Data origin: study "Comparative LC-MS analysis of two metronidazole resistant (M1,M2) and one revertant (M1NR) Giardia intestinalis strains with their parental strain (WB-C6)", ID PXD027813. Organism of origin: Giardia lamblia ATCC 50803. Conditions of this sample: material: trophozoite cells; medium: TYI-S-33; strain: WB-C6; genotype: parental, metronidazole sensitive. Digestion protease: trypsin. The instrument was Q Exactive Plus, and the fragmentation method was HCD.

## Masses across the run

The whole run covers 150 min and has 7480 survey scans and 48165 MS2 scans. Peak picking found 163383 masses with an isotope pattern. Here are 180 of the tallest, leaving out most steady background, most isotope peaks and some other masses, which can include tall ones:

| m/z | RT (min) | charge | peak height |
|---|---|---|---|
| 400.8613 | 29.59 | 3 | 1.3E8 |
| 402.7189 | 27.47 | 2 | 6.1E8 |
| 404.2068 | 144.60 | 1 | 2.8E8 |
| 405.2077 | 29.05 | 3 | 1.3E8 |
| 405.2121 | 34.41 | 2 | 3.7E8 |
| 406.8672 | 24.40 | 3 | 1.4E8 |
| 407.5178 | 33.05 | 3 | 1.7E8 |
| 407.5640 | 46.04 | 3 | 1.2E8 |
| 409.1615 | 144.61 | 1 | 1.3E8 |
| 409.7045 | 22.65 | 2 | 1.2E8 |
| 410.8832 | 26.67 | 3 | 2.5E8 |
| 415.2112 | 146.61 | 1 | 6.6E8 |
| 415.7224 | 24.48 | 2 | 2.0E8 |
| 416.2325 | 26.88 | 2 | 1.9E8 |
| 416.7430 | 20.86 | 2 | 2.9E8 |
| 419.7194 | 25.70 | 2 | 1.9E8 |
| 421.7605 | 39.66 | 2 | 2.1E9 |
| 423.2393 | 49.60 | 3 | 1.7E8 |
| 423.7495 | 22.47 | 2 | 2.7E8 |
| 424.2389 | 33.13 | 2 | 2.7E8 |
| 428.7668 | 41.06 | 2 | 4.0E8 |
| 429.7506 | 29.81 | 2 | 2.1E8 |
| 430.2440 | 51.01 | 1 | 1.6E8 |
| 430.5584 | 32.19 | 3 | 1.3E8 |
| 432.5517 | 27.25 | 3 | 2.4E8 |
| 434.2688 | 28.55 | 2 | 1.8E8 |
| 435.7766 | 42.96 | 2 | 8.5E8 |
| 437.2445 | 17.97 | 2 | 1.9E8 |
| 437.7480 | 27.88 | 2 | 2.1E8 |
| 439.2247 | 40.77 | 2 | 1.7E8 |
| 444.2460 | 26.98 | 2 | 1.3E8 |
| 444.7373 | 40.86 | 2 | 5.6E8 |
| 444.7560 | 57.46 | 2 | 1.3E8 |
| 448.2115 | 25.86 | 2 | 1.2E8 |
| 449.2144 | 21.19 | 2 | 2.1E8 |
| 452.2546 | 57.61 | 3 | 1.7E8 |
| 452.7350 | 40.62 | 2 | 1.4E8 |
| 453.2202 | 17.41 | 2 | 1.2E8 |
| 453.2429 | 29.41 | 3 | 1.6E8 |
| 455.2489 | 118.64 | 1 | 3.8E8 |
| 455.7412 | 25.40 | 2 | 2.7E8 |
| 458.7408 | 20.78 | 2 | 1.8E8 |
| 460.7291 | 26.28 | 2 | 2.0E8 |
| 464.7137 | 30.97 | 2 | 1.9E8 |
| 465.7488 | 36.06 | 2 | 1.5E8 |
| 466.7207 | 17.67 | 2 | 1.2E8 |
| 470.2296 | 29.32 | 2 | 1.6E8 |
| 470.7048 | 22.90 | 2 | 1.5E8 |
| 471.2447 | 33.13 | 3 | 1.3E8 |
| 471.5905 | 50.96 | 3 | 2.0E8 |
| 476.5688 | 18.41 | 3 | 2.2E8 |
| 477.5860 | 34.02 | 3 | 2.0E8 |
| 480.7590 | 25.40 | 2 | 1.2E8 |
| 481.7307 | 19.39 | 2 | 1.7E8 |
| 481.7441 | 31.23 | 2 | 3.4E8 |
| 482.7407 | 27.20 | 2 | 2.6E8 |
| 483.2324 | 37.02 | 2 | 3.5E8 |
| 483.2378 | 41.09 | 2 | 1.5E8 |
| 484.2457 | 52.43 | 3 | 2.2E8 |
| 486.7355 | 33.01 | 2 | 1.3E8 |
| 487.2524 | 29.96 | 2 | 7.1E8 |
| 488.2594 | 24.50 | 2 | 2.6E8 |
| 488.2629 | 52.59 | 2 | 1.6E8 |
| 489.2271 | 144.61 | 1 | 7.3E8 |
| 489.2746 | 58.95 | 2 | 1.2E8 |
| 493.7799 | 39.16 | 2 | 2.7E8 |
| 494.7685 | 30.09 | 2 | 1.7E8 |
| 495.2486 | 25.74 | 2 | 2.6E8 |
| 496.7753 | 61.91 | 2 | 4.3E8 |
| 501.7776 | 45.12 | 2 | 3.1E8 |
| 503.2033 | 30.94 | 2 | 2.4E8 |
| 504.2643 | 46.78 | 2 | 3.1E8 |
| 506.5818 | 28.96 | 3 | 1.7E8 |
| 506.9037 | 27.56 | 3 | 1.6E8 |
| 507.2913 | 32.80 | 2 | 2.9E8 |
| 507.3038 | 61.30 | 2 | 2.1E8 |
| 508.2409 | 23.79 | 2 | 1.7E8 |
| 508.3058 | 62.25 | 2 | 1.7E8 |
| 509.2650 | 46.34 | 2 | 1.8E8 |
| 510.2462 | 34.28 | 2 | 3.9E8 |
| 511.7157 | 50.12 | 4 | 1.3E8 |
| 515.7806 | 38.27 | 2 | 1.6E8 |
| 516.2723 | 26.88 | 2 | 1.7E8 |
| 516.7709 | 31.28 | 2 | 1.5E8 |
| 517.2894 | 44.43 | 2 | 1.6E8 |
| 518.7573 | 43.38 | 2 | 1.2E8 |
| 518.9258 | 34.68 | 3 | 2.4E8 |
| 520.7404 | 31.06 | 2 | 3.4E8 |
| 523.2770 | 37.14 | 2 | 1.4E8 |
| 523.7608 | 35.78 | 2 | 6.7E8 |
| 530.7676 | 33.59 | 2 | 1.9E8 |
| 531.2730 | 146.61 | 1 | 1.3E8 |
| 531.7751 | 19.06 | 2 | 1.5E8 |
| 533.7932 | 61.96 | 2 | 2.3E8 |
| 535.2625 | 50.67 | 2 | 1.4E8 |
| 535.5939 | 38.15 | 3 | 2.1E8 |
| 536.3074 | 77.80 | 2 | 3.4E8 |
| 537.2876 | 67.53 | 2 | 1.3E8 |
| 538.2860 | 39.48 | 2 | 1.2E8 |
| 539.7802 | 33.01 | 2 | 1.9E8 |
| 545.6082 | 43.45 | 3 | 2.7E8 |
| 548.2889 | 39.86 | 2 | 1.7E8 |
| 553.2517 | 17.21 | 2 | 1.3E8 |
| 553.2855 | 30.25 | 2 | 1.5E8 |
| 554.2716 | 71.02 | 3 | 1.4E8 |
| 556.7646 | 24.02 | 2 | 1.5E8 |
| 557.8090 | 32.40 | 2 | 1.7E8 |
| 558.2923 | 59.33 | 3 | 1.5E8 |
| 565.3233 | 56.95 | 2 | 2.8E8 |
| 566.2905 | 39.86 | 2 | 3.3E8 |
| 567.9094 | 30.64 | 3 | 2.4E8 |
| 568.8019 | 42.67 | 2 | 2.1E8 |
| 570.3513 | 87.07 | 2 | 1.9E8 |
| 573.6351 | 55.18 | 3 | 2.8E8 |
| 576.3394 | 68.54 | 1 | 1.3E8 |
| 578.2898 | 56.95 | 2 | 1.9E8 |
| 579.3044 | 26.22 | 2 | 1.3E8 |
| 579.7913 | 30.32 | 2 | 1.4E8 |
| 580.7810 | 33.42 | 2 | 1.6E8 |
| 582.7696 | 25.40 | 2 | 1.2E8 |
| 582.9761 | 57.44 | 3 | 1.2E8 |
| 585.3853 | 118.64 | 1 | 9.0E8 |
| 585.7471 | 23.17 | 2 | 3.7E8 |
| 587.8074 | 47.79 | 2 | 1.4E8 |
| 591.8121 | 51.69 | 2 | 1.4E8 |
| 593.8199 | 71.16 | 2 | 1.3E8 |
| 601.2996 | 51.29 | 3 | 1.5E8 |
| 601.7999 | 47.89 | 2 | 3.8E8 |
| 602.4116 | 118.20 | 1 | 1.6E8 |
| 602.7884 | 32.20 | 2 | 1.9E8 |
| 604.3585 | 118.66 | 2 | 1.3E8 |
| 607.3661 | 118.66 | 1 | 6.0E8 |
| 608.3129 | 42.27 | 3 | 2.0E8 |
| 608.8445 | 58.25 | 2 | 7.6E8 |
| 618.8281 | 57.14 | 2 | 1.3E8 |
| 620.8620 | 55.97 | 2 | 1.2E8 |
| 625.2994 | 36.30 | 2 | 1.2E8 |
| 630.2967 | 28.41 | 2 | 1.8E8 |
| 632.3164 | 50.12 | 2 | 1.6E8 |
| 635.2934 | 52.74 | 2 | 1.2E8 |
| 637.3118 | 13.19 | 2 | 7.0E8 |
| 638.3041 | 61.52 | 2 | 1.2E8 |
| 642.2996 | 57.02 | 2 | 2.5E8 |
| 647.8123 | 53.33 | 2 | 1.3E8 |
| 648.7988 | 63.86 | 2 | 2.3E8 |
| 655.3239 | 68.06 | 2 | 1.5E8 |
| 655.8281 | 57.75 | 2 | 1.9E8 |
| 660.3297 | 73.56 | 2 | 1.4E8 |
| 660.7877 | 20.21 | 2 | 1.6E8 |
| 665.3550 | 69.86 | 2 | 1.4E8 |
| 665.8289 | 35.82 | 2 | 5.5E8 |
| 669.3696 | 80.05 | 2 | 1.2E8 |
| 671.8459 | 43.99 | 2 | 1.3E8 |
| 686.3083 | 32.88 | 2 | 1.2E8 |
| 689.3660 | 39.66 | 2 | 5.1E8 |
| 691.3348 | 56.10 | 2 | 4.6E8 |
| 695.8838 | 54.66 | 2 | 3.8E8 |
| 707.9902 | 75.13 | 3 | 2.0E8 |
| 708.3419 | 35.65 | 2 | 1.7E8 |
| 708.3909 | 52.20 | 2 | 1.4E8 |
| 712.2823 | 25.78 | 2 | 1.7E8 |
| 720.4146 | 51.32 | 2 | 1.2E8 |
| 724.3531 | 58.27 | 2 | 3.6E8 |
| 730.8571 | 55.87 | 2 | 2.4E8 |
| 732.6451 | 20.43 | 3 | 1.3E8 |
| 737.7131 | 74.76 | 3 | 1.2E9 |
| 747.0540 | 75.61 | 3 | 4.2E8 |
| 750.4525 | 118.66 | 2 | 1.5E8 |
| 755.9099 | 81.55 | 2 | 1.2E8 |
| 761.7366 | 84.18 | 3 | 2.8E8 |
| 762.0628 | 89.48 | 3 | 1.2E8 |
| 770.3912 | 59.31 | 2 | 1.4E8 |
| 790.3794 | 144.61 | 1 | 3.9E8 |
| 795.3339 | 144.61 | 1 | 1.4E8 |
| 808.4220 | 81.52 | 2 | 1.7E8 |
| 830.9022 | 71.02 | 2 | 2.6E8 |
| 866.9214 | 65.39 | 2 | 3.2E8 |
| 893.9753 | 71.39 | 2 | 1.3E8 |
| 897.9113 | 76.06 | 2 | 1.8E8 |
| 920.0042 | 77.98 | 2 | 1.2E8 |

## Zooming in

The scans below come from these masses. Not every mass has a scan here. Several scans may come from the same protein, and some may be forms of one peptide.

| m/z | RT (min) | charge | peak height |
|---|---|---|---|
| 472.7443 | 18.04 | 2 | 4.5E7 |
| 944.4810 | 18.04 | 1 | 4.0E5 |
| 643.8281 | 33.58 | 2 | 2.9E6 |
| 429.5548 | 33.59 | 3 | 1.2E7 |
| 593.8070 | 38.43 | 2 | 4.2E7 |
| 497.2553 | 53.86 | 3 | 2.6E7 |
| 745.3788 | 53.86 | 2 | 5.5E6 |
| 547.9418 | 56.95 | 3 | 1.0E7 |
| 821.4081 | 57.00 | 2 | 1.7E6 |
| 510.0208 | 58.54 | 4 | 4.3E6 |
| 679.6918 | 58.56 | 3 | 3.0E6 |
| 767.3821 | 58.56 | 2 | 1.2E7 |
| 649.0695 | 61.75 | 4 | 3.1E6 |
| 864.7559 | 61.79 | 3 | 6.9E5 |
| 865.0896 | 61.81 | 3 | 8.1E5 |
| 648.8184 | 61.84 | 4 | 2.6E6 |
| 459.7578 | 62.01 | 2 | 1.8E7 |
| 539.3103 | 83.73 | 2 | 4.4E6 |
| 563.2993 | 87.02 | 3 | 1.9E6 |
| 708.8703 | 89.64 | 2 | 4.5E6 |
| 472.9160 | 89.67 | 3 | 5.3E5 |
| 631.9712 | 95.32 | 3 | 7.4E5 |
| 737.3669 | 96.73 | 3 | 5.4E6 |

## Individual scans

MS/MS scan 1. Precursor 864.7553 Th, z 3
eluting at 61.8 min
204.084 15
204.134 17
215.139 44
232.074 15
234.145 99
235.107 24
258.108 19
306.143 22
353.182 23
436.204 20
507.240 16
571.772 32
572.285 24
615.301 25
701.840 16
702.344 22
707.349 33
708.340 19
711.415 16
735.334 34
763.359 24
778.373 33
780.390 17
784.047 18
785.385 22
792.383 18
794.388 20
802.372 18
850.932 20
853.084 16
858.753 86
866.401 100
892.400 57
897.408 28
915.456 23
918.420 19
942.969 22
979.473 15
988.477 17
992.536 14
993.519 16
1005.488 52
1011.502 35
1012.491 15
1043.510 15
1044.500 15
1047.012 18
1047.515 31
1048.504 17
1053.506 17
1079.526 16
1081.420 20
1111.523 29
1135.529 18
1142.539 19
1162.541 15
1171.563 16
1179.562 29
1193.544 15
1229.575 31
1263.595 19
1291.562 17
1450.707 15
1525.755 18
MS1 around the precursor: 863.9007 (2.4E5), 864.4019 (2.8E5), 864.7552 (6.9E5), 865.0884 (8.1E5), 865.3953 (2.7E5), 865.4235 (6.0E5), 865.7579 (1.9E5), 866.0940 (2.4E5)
Interpretation: ELQEAHDKIDALSHLEQQASDSK (confidence 99%)
Peak annotations: 215.139 -> a2, 234.145 -> y2, 258.108 -> int. QE, 353.182 -> b3-H2O, 436.204 -> y4, 507.240 -> y5, 571.772 -> y10^2, 615.301 -> y11^2, 707.349 -> y13^2, 708.340 -> b6, 763.359 -> y7, 784.047 -> y21^3, 785.385 -> b14-H2O^2, 794.388 -> b14^2, 850.932 -> b15^2, 858.753 -> parent-H2O^3, 892.400 -> y8, 915.456 -> b16^2, 942.969 -> y17^2, 979.473 -> b17^2, 1005.488 -> y9, 1011.502 -> y18^2, 1043.510 -> b18^2, 1047.012 -> y19^2, 1047.515 -> b9-NH3, 1111.523 -> y20^2, 1142.539 -> y10, 1162.541 -> b10-NH3, 1171.563 -> b21-NH3^2, 1179.562 -> b10, 1229.575 -> y11, 1450.707 -> b13

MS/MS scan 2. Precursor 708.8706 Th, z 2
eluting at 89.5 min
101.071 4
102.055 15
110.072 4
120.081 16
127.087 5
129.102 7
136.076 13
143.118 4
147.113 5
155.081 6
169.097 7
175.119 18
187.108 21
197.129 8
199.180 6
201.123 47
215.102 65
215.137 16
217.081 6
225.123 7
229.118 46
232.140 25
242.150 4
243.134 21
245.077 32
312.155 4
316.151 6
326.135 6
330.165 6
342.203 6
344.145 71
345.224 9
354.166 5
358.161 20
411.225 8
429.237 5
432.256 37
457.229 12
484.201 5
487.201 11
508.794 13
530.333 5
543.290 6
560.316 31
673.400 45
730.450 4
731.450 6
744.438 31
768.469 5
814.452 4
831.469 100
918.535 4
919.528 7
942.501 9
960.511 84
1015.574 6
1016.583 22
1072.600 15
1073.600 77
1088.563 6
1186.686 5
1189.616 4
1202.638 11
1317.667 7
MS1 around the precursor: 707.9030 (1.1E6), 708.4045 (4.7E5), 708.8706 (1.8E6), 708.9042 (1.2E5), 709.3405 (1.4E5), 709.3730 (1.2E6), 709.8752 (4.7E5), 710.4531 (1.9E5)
Interpretation: VDELESALQSLGR (confidence 99%)
Peak annotations: 101.071 -> imm Q, 102.055 -> imm E, 175.119 -> y1, 187.108 -> a2, 201.123 -> int. SL, 215.102 -> b2, 215.137 -> int. EL-CO, 217.081 -> int. ES, 225.123 -> int. EL-H2O, 232.140 -> y2, 242.150 -> int. LQ, 243.134 -> int. EL, 245.077 -> int. DE, 312.155 -> int. LES-H2O, 316.151 -> a3, 326.135 -> b3-H2O, 330.165 -> int. LES, 344.145 -> b3, 345.224 -> y3, 358.161 -> int. DEL, 429.237 -> a4, 432.256 -> y4, 457.229 -> b4, 487.201 -> int. DELE, 543.290 -> y5-NH3, 560.316 -> y5, 673.400 -> y6, 744.438 -> y7, 831.469 -> y8, 942.501 -> y9-H2O, 960.511 -> y9, 1073.600 -> y10, 1202.638 -> y11, 1317.667 -> y12

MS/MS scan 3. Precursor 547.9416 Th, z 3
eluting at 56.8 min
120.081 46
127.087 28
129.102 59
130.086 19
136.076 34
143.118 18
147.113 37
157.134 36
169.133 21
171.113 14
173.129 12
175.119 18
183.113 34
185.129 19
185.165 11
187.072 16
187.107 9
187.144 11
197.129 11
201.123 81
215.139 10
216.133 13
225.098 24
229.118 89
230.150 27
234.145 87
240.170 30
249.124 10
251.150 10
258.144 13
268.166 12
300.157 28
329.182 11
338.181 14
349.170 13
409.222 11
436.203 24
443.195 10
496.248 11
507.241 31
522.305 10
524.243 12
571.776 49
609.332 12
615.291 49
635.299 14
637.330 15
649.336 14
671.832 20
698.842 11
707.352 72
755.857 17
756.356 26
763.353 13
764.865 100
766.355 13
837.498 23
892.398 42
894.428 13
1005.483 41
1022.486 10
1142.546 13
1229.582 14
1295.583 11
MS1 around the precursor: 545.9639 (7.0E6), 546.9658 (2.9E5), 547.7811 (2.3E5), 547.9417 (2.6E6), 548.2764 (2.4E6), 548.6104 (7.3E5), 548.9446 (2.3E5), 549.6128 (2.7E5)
Compared with scan 1, the neutral mass is about 950.44 Da lighter. Shared peaks include that scan's y7, y8, y9, y10, y10^2, y11, y11^2 and y13^2. Shifted by that mass: scan 1's b10 to 229.118 (b2 here).
Interpretation: IDALSHLEQQASDSK (confidence 99%)
Peak annotations: 129.102 -> y1-H2O, 130.086 -> y1-NH3, 147.113 -> y1, 157.134 -> int. AL-CO, 185.129 -> int. AL, 187.072 -> int. DA, 201.123 -> a2, 216.133 -> y2-H2O, 225.098 -> int. SH, 229.118 -> b2, 234.145 -> y2, 251.150 -> int. HL, 300.157 -> b3, 338.181 -> int. LSH, 349.170 -> y3, 409.222 -> int. ALSH, 436.203 -> y4, 507.241 -> y5, 571.776 -> y10^2, 609.332 -> a6, 615.291 -> y11^2, 635.299 -> y6, 637.330 -> b6, 671.832 -> y12^2, 698.842 -> y13-NH3^2, 707.352 -> y13^2, 755.857 -> y14-H2O^2, 756.356 -> y14-NH3^2, 763.353 -> y7, 764.865 -> y14^2, 892.398 -> y8, 1005.483 -> y9, 1142.546 -> y10, 1229.582 -> y11

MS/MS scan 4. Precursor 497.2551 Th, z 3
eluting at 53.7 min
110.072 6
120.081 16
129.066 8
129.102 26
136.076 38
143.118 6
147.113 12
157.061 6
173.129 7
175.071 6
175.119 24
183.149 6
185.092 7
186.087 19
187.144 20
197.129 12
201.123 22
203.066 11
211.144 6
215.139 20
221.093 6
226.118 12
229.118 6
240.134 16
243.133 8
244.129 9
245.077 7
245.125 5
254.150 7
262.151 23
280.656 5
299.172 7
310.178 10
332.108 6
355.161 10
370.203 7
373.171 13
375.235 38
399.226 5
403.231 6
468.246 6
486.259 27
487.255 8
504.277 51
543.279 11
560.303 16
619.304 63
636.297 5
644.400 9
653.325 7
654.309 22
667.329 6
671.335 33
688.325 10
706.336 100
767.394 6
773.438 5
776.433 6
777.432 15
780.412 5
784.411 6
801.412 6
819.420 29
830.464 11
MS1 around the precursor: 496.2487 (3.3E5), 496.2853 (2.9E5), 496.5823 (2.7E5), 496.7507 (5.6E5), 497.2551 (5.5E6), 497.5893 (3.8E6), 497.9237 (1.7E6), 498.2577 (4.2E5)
Interpretation: DKEIGQLSDELSR (confidence 99%)
Peak annotations: 173.129 -> int. LS-CO, 175.071 -> int. SD-CO, 175.119 -> y1, 186.087 -> int. GQ, 201.123 -> int. LS, 203.066 -> int. SD, 215.139 -> int. EI-CO, 226.118 -> b2-H2O, 243.133 -> int. EI, 244.129 -> b2, 245.077 -> int. DE, 245.125 -> y2-NH3, 262.151 -> y2, 299.172 -> int. IGQ, 332.108 -> int. SDE, 355.161 -> b3-H2O, 373.171 -> b3, 375.235 -> y3, 468.246 -> b4-H2O, 486.259 -> b4, 487.255 -> y4-NH3, 504.277 -> y4, 543.279 -> b5, 619.304 -> y5, 653.325 -> b6-H2O, 654.309 -> b6-NH3, 671.335 -> b6, 688.325 -> y6-H2O, 706.336 -> y6, 767.394 -> b7-NH3, 801.412 -> y7-H2O, 819.420 -> y7

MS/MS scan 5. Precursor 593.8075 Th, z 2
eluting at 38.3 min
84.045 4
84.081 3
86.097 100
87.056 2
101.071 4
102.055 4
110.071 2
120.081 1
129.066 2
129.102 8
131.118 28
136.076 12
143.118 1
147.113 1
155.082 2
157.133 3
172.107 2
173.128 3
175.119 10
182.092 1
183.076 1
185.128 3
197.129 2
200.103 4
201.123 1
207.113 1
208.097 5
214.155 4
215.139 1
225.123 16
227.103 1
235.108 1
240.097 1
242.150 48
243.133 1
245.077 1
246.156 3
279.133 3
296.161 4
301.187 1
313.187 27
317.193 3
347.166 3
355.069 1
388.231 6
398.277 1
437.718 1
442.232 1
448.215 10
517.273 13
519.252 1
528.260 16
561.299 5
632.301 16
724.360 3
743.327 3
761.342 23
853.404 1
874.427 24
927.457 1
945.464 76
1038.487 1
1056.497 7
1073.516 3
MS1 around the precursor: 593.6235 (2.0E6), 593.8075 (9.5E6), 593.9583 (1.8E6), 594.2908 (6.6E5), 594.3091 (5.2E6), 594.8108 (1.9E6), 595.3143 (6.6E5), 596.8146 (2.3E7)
Interpretation: IQALEDEAAAR (confidence 99%)
Peak annotations: 84.045 -> imm E-H2O, 86.097 -> imm L/I, 101.071 -> imm Q, 102.055 -> imm E, 157.133 -> int. AL-CO, 172.107 -> int. QA-CO, 175.119 -> y1, 185.128 -> int. AL, 200.103 -> int. QA, 214.155 -> a2, 215.139 -> int. LE-CO, 225.123 -> b2-NH3, 242.150 -> b2, 243.133 -> int. LE, 245.077 -> int. ED, 246.156 -> y2, 296.161 -> b3-NH3, 313.187 -> b3, 317.193 -> y3, 388.231 -> y4, 437.718 -> y8^2, 442.232 -> int. QALE, 517.273 -> y5, 528.260 -> y10-H2O^2, 632.301 -> y6, 743.327 -> y7-H2O, 761.342 -> y7, 874.427 -> y8, 927.457 -> y9-H2O, 945.464 -> y9, 1056.497 -> y10-NH3, 1073.516 -> y10

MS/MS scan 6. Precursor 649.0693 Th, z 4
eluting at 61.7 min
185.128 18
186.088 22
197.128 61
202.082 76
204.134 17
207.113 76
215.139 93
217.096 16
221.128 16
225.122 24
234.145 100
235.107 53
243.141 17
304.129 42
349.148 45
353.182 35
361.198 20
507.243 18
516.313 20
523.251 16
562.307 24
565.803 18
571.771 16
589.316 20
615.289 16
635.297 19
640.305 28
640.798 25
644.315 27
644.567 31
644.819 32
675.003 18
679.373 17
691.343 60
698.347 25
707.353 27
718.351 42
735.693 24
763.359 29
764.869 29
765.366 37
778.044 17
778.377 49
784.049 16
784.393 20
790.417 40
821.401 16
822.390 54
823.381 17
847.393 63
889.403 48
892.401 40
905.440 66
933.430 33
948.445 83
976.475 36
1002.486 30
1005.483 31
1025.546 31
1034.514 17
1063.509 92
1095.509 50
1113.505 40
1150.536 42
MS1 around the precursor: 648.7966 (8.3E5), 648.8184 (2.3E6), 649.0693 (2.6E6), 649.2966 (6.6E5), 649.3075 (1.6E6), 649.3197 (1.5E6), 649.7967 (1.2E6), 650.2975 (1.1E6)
Interpretation: ELQEAHDKIDALSHLEQQASDSK picked at isotope +1 (confidence 99%)
Peak annotations: 215.139 -> a2, 225.122 -> b2-H2O, 234.145 -> y2, 353.182 -> b3-H2O, 507.243 -> y5, 571.771 -> y10^2, 615.289 -> y11^2, 635.297 -> y6, 644.315 -> parent-H2O^4, 644.567 -> parent-NH3^4, 644.819 -> parent-NH3^4 13C, 698.347 -> y19^3, 707.353 -> y13^2, 763.359 -> y7, 764.869 -> y14^2, 765.366 -> y14^2 13C, 784.049 -> y21^3, 821.401 -> y15^2, 892.401 -> y8, 933.430 -> b8-H2O, 1002.486 -> y18-H2O^2, 1005.483 -> y9, 1034.514 -> b18-H2O^2

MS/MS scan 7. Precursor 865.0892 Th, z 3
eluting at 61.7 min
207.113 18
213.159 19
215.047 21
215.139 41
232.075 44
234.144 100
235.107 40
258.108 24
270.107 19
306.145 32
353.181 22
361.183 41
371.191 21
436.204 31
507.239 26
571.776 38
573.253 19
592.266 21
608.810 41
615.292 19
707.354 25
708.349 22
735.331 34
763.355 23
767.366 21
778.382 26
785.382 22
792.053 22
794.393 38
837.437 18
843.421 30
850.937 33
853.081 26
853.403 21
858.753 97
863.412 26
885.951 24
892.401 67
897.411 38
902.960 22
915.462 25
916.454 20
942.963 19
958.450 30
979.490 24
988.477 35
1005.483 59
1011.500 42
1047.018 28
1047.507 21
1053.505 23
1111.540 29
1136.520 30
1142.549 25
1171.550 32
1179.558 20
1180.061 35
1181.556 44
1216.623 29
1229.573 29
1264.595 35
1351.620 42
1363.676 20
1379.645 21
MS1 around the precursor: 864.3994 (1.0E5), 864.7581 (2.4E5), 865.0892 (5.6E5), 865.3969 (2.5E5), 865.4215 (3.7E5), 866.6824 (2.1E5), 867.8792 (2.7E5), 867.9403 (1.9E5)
Interpretation: ELQEAHDKIDALSHLEQQASDSK picked at isotope +1 (confidence 99%)
Peak annotations: 215.139 -> a2, 234.144 -> y2, 258.108 -> int. QE, 353.181 -> b3-H2O, 371.191 -> b3, 436.204 -> y4, 507.239 -> y5, 571.776 -> y10^2, 615.292 -> y11^2, 707.354 -> y13^2, 763.355 -> y7, 785.382 -> b14-H2O^2, 794.393 -> b14^2, 850.937 -> b15^2, 858.753 -> parent-H2O^3, 892.401 -> y8, 915.462 -> b16^2, 942.963 -> y17^2, 979.490 -> b17^2, 1005.483 -> y9, 1011.500 -> y18^2, 1047.018 -> y19^2, 1047.507 -> b9-NH3, 1111.540 -> y20^2, 1142.549 -> y10, 1171.550 -> b21-NH3^2, 1179.558 -> b10, 1180.061 -> b21^2, 1229.573 -> y11, 1363.676 -> b12

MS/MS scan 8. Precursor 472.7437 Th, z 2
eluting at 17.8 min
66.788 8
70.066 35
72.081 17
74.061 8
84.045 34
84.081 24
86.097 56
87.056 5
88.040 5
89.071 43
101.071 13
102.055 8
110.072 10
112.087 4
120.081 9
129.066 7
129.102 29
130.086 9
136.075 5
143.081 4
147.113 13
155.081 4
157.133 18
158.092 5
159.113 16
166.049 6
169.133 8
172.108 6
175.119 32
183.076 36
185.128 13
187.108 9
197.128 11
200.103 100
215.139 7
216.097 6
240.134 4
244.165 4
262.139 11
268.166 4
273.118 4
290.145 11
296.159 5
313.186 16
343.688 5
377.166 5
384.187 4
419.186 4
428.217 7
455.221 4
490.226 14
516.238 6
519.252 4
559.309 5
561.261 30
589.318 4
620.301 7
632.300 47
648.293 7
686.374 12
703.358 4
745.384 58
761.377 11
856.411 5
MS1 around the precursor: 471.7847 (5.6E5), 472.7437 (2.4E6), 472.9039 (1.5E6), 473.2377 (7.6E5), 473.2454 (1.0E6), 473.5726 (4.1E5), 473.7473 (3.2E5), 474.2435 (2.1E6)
Interpretation: AQLAAAEDR (confidence 99%)
Peak annotations: 84.045 -> imm E-H2O, 86.097 -> imm L/I, 88.040 -> imm D, 101.071 -> imm Q, 102.055 -> imm E, 112.087 -> imm R-NH3, 143.081 -> int. AA, 157.133 -> int. LA-CO, 158.092 -> y1-NH3, 172.108 -> a2, 175.119 -> y1, 183.076 -> b2-NH3, 185.128 -> int. LA, 200.103 -> b2, 273.118 -> y2-NH3, 290.145 -> y2, 296.159 -> b3-NH3, 313.186 -> b3, 419.186 -> y3, 428.217 -> y8-H2O^2, 490.226 -> y4, 561.261 -> y5, 632.300 -> y6, 745.384 -> y7, 856.411 -> y8-NH3

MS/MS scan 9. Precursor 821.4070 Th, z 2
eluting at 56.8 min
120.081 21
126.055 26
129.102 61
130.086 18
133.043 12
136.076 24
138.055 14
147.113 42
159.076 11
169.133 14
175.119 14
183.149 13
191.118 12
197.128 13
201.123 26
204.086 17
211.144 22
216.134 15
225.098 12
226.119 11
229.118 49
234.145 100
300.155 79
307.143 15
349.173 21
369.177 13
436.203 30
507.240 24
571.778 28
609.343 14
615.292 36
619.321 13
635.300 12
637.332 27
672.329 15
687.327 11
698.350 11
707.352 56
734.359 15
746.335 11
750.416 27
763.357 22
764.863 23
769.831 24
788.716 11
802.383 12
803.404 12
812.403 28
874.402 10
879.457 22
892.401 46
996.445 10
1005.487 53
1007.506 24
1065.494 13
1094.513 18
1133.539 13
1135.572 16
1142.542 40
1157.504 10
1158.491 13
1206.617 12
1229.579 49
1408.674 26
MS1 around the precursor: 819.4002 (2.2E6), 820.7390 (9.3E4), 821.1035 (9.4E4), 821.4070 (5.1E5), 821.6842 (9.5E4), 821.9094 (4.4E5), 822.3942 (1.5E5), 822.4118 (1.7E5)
The same neutral mass as scan 3, at another charge and at about the same time. Shared peaks include that scan's y8, y9, y10, y10^2, y11, y11^2, y13^2 and y14^2.
Interpretation: IDALSHLEQQASDSK (confidence 99%)
Peak annotations: 129.102 -> y1-H2O, 130.086 -> y1-NH3, 147.113 -> y1, 159.076 -> int. AS, 201.123 -> a2, 216.134 -> y2-H2O, 225.098 -> int. SH, 229.118 -> b2, 234.145 -> y2, 300.155 -> b3, 349.173 -> y3, 436.203 -> y4, 507.240 -> y5, 571.778 -> y10^2, 615.292 -> y11^2, 619.321 -> b6-H2O, 635.300 -> y6, 637.332 -> b6, 698.350 -> y13-H2O^2, 707.352 -> y13^2, 746.335 -> y7-NH3, 750.416 -> b7, 763.357 -> y7, 764.863 -> y14^2, 812.403 -> parent-H2O^2, 879.457 -> b8, 892.401 -> y8, 1005.487 -> y9, 1007.506 -> b9, 1135.572 -> b10, 1142.542 -> y10, 1206.617 -> b11, 1229.579 -> y11, 1408.674 -> b13

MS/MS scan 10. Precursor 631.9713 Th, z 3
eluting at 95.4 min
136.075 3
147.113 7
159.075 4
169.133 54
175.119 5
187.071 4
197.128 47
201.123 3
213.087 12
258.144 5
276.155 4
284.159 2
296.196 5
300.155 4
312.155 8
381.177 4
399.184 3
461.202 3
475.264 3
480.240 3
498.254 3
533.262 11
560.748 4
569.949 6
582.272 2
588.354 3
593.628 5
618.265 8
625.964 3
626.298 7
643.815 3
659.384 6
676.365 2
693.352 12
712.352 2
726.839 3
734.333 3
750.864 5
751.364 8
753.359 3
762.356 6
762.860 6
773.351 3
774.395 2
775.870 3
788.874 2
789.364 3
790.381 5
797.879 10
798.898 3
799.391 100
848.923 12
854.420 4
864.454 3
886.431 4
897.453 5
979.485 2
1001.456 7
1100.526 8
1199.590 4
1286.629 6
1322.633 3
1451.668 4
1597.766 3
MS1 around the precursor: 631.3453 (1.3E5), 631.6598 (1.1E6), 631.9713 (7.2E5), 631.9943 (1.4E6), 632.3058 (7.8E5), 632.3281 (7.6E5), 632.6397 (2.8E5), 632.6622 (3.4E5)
Interpretation: DALAAQLAEAQDALQTAR with a calcium ion in place of two protons (+37.947 Da) (unlocalised) (confidence 40%)
Peak annotations: 159.075 -> a2, 175.119 -> y1, 187.071 -> b2, 300.155 -> b3, 475.264 -> y4, 569.949 -> y16^3, 588.354 -> y5, 593.628 -> y17^3, 625.964 -> parent-H2O^3, 626.298 -> parent-NH3^3, 659.384 -> y6, 726.839 -> y13^2, 753.359 -> y14-H2O^2, 762.356 -> y14^2, 762.860 -> y14^2 13C, 788.874 -> y15-H2O^2, 789.364 -> y15-NH3^2, 797.879 -> y15^2, 854.420 -> y16^2

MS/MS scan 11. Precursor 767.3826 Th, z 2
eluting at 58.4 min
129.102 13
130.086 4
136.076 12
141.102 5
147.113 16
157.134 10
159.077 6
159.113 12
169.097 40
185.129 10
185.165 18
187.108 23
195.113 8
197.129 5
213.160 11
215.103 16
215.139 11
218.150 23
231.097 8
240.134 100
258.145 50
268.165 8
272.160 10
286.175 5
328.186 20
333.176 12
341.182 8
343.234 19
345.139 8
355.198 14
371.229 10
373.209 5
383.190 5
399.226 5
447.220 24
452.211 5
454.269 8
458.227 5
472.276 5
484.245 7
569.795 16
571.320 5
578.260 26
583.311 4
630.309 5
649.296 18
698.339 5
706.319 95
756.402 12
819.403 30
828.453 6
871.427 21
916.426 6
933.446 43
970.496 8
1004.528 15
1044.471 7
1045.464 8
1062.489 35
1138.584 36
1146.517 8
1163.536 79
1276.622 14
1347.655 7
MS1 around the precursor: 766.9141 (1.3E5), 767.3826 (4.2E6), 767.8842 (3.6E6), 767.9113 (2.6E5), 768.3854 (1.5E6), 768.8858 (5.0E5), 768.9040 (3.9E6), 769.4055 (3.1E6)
Interpretation: VSALTENLGAMNDAK (confidence 99%)
Peak annotations: 129.102 -> y1-H2O, 130.086 -> y1-NH3, 147.113 -> y1, 157.134 -> int. AL-CO, 159.077 -> int. SA, 159.113 -> a2, 169.097 -> b2-H2O, 185.129 -> int. AL, 187.108 -> b2, 197.129 -> int. LT-H2O, 215.139 -> int. LT, 218.150 -> y2, 231.097 -> int. TE, 240.134 -> b3-H2O, 258.145 -> b3, 268.165 -> int. ALT-H2O, 272.160 -> int. SAL, 286.175 -> int. ALT, 333.176 -> y3, 343.234 -> a4, 345.139 -> int. TEN, 371.229 -> b4, 373.209 -> int. SALT, 447.220 -> y4, 454.269 -> b5-H2O, 458.227 -> int. LTEN, 472.276 -> b5, 578.260 -> y5, 583.311 -> b6-H2O, 649.296 -> y6, 698.339 -> b7-NH3, 706.319 -> y7, 819.403 -> y8, 828.453 -> b8, 916.426 -> y9-NH3, 933.446 -> y9, 1044.471 -> y10-H2O, 1045.464 -> y10-NH3, 1062.489 -> y10, 1146.517 -> y11-NH3, 1163.536 -> y11, 1276.622 -> y12, 1347.655 -> y13

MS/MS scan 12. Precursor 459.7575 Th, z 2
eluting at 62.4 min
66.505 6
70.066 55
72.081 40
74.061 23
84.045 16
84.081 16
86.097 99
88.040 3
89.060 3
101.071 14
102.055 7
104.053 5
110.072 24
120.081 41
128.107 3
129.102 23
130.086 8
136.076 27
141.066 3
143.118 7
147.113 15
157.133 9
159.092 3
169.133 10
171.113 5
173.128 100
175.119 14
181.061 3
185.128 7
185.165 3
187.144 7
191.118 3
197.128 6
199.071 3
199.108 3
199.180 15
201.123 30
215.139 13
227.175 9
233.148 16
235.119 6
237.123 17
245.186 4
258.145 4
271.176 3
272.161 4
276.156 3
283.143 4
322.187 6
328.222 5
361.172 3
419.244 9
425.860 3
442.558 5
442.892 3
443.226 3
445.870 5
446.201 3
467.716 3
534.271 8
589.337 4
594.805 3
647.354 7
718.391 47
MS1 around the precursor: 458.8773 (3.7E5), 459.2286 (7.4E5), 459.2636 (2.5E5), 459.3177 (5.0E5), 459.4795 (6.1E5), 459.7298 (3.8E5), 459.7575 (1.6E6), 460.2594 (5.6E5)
Interpretation: TVALDMLR (confidence 99%)
Peak annotations: 72.081 -> imm V, 74.061 -> a1, 86.097 -> imm L/I, 88.040 -> imm D, 104.053 -> imm M, 143.118 -> int. VA-CO, 157.133 -> int. AL-CO, 171.113 -> int. VA, 173.128 -> a2, 175.119 -> y1, 185.128 -> int. AL, 201.123 -> b2, 271.176 -> y2-NH3, 272.161 -> b3, 419.244 -> y3, 534.271 -> y4, 647.354 -> y5, 718.391 -> y6

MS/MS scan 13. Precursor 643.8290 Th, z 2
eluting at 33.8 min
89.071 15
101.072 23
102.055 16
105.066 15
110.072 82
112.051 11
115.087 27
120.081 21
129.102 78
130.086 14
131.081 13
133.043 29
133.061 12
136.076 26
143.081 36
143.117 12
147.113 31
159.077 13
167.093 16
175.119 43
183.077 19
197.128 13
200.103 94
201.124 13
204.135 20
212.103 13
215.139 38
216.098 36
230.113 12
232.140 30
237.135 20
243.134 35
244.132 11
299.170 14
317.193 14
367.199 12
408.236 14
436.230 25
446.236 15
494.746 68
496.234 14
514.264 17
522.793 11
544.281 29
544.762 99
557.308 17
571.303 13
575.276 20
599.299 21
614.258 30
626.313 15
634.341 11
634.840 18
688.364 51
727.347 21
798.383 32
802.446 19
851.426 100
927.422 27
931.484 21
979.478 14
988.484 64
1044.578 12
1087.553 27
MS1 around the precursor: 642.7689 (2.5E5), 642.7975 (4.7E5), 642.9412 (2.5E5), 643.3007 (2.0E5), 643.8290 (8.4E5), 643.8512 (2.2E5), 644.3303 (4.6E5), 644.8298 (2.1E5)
Interpretation: AQVHYLEEAAR (confidence 99%)
Peak annotations: 101.072 -> imm Q, 102.055 -> imm E, 110.072 -> imm H, 115.087 -> int. AA-CO, 136.076 -> imm Y, 143.081 -> int. AA, 175.119 -> y1, 183.077 -> b2-NH3, 200.103 -> b2, 215.139 -> int. LE-CO, 237.135 -> int. VH, 243.134 -> int. LE, 299.170 -> b3, 317.193 -> y3, 408.236 -> a4, 436.230 -> b4, 446.236 -> y4, 494.746 -> y8^2, 544.281 -> y9^2, 575.276 -> y5, 599.299 -> b5, 688.364 -> y6, 851.426 -> y7, 988.484 -> y8, 1087.553 -> y9

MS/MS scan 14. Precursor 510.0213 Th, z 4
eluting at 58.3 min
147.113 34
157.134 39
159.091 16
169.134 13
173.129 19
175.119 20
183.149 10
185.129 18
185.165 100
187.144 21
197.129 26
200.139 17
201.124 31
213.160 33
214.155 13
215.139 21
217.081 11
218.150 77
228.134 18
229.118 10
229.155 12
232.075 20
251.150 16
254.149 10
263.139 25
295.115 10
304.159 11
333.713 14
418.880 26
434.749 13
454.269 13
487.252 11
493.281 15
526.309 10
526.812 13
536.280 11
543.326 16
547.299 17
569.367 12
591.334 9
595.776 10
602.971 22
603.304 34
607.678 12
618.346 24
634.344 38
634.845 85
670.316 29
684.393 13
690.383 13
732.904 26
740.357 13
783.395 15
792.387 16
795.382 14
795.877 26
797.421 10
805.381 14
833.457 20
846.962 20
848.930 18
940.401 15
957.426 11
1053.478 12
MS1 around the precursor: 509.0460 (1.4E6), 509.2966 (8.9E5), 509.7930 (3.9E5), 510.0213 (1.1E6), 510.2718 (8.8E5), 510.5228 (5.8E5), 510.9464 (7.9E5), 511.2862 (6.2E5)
Interpretation: IVQLEAERDDLHATLDAK (confidence 99%)
Peak annotations: 147.113 -> y1, 185.165 -> a2, 200.139 -> y2-H2O, 201.124 -> y2-NH3, 213.160 -> b2, 218.150 -> y2, 434.749 -> y8^2, 618.346 -> y6, 792.387 -> y14^2, 848.930 -> y15^2

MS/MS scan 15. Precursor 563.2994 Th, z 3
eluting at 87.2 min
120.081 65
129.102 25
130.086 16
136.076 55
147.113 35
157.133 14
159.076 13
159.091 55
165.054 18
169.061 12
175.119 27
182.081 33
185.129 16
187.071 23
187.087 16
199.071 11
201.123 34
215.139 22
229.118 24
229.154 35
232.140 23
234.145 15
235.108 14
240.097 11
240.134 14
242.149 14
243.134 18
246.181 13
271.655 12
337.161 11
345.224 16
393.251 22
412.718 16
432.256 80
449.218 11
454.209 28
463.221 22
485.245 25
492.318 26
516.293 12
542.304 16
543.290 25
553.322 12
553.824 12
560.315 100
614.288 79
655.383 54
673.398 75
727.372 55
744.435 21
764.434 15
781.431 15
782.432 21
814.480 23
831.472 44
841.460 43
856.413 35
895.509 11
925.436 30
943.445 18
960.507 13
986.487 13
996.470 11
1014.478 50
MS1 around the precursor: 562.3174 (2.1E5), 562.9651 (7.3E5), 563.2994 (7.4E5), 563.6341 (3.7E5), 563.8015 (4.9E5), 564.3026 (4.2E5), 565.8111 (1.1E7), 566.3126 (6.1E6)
Interpretation: NRVDELESALQSLGR picked at isotope +1 (confidence 99%)
Peak annotations: 157.133 -> int. AL-CO, 159.076 -> int. SA, 175.119 -> y1, 185.129 -> int. AL, 201.123 -> int. SL, 215.139 -> int. EL-CO, 232.140 -> y2, 242.149 -> int. LQ, 243.134 -> int. EL, 271.655 -> y5-H2O^2, 345.224 -> y3, 432.256 -> y4, 463.221 -> b8-H2O^2, 485.245 -> b4, 542.304 -> y5-H2O, 543.290 -> y5-NH3, 560.315 -> y5, 614.288 -> b5, 655.383 -> y6-H2O, 673.398 -> y6, 727.372 -> b6, 744.435 -> y7, 831.472 -> y8, 856.413 -> b7, 925.436 -> b8-H2O, 943.445 -> b8, 960.507 -> y9, 986.487 -> a9, 996.470 -> b9-H2O, 1014.478 -> b9

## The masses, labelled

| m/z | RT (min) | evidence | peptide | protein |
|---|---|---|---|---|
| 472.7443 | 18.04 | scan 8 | AQLAAAEDR | Axoneme-associated protein GASP-180 (A0A644F9I4) |
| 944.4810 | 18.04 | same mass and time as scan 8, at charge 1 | AQLAAAEDR | Axoneme-associated protein GASP-180 (A0A644F9I4) |
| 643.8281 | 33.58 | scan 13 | AQVHYLEEAAR | Axoneme-associated protein GASP-180 (A0A644F9I4) |
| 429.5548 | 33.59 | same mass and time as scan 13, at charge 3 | AQVHYLEEAAR | Axoneme-associated protein GASP-180 (A0A644F9I4) |
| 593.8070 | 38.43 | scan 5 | IQALEDEAAAR | Axoneme-associated protein GASP-180 (A0A644F9I4) |
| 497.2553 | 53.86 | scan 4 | DKEIGQLSDELSR | Axoneme-associated protein GASP-180 (A0A644F9I4) |
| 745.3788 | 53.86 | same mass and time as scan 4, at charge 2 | DKEIGQLSDELSR | Axoneme-associated protein GASP-180 (A0A644F9I4) |
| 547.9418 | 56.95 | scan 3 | IDALSHLEQQASDSK | Axoneme-associated protein GASP-180 (A0A644F9I4) |
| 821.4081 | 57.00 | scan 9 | IDALSHLEQQASDSK | Axoneme-associated protein GASP-180 (A0A644F9I4) |
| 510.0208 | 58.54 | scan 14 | IVQLEAERDDLHATLDAK | Axoneme-associated protein GASP-180 (A0A644F9I4) |
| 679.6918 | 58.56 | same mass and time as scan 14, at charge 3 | IVQLEAERDDLHATLDAK | Axoneme-associated protein GASP-180 (A0A644F9I4) |
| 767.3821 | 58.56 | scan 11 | VSALTENLGAMNDAK | Axoneme-associated protein GASP-180 (A0A644F9I4) |
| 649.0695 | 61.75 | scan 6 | ELQEAHDKIDALSHLEQQASDSK picked at isotope +1 | Axoneme-associated protein GASP-180 (A0A644F9I4) |
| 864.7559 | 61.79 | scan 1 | ELQEAHDKIDALSHLEQQASDSK | Axoneme-associated protein GASP-180 (A0A644F9I4) |
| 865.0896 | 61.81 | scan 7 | ELQEAHDKIDALSHLEQQASDSK picked at isotope +1 | Axoneme-associated protein GASP-180 (A0A644F9I4) |
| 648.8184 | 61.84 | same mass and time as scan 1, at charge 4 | ELQEAHDKIDALSHLEQQASDSK | Axoneme-associated protein GASP-180 (A0A644F9I4) |
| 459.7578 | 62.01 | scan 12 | TVALDMLR | Axoneme-associated protein GASP-180 (A0A644F9I4) |
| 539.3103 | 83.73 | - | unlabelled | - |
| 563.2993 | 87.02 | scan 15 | NRVDELESALQSLGR picked at isotope +1 | Axoneme-associated protein GASP-180 (A0A644F9I4) |
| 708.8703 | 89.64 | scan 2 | VDELESALQSLGR | Axoneme-associated protein GASP-180 (A0A644F9I4) |
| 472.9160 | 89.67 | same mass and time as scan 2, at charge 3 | VDELESALQSLGR | Axoneme-associated protein GASP-180 (A0A644F9I4) |
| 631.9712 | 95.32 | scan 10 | DALAAQLAEAQDALQTAR plus a calcium ion in place of two protons (+37.947 Da), site not determined (only a guess) | Axoneme-associated protein GASP-180 (A0A644F9I4), if the peptide is right |
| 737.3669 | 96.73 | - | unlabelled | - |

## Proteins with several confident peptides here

- Scans 1, 2, 3, 4, 5, 6, 7, 8, 9, 11, 12, 13, 14 and 15: 11 peptides of Axoneme-associated protein GASP-180 (GL50803_0013475, A0A644F9I4). These scans cover residues 1287-1321, 1340-1362, 1407-1414, 1446-1476, 1488-1498 and 1514-1528 of its 8035 residues. Scan 10 may belong here too.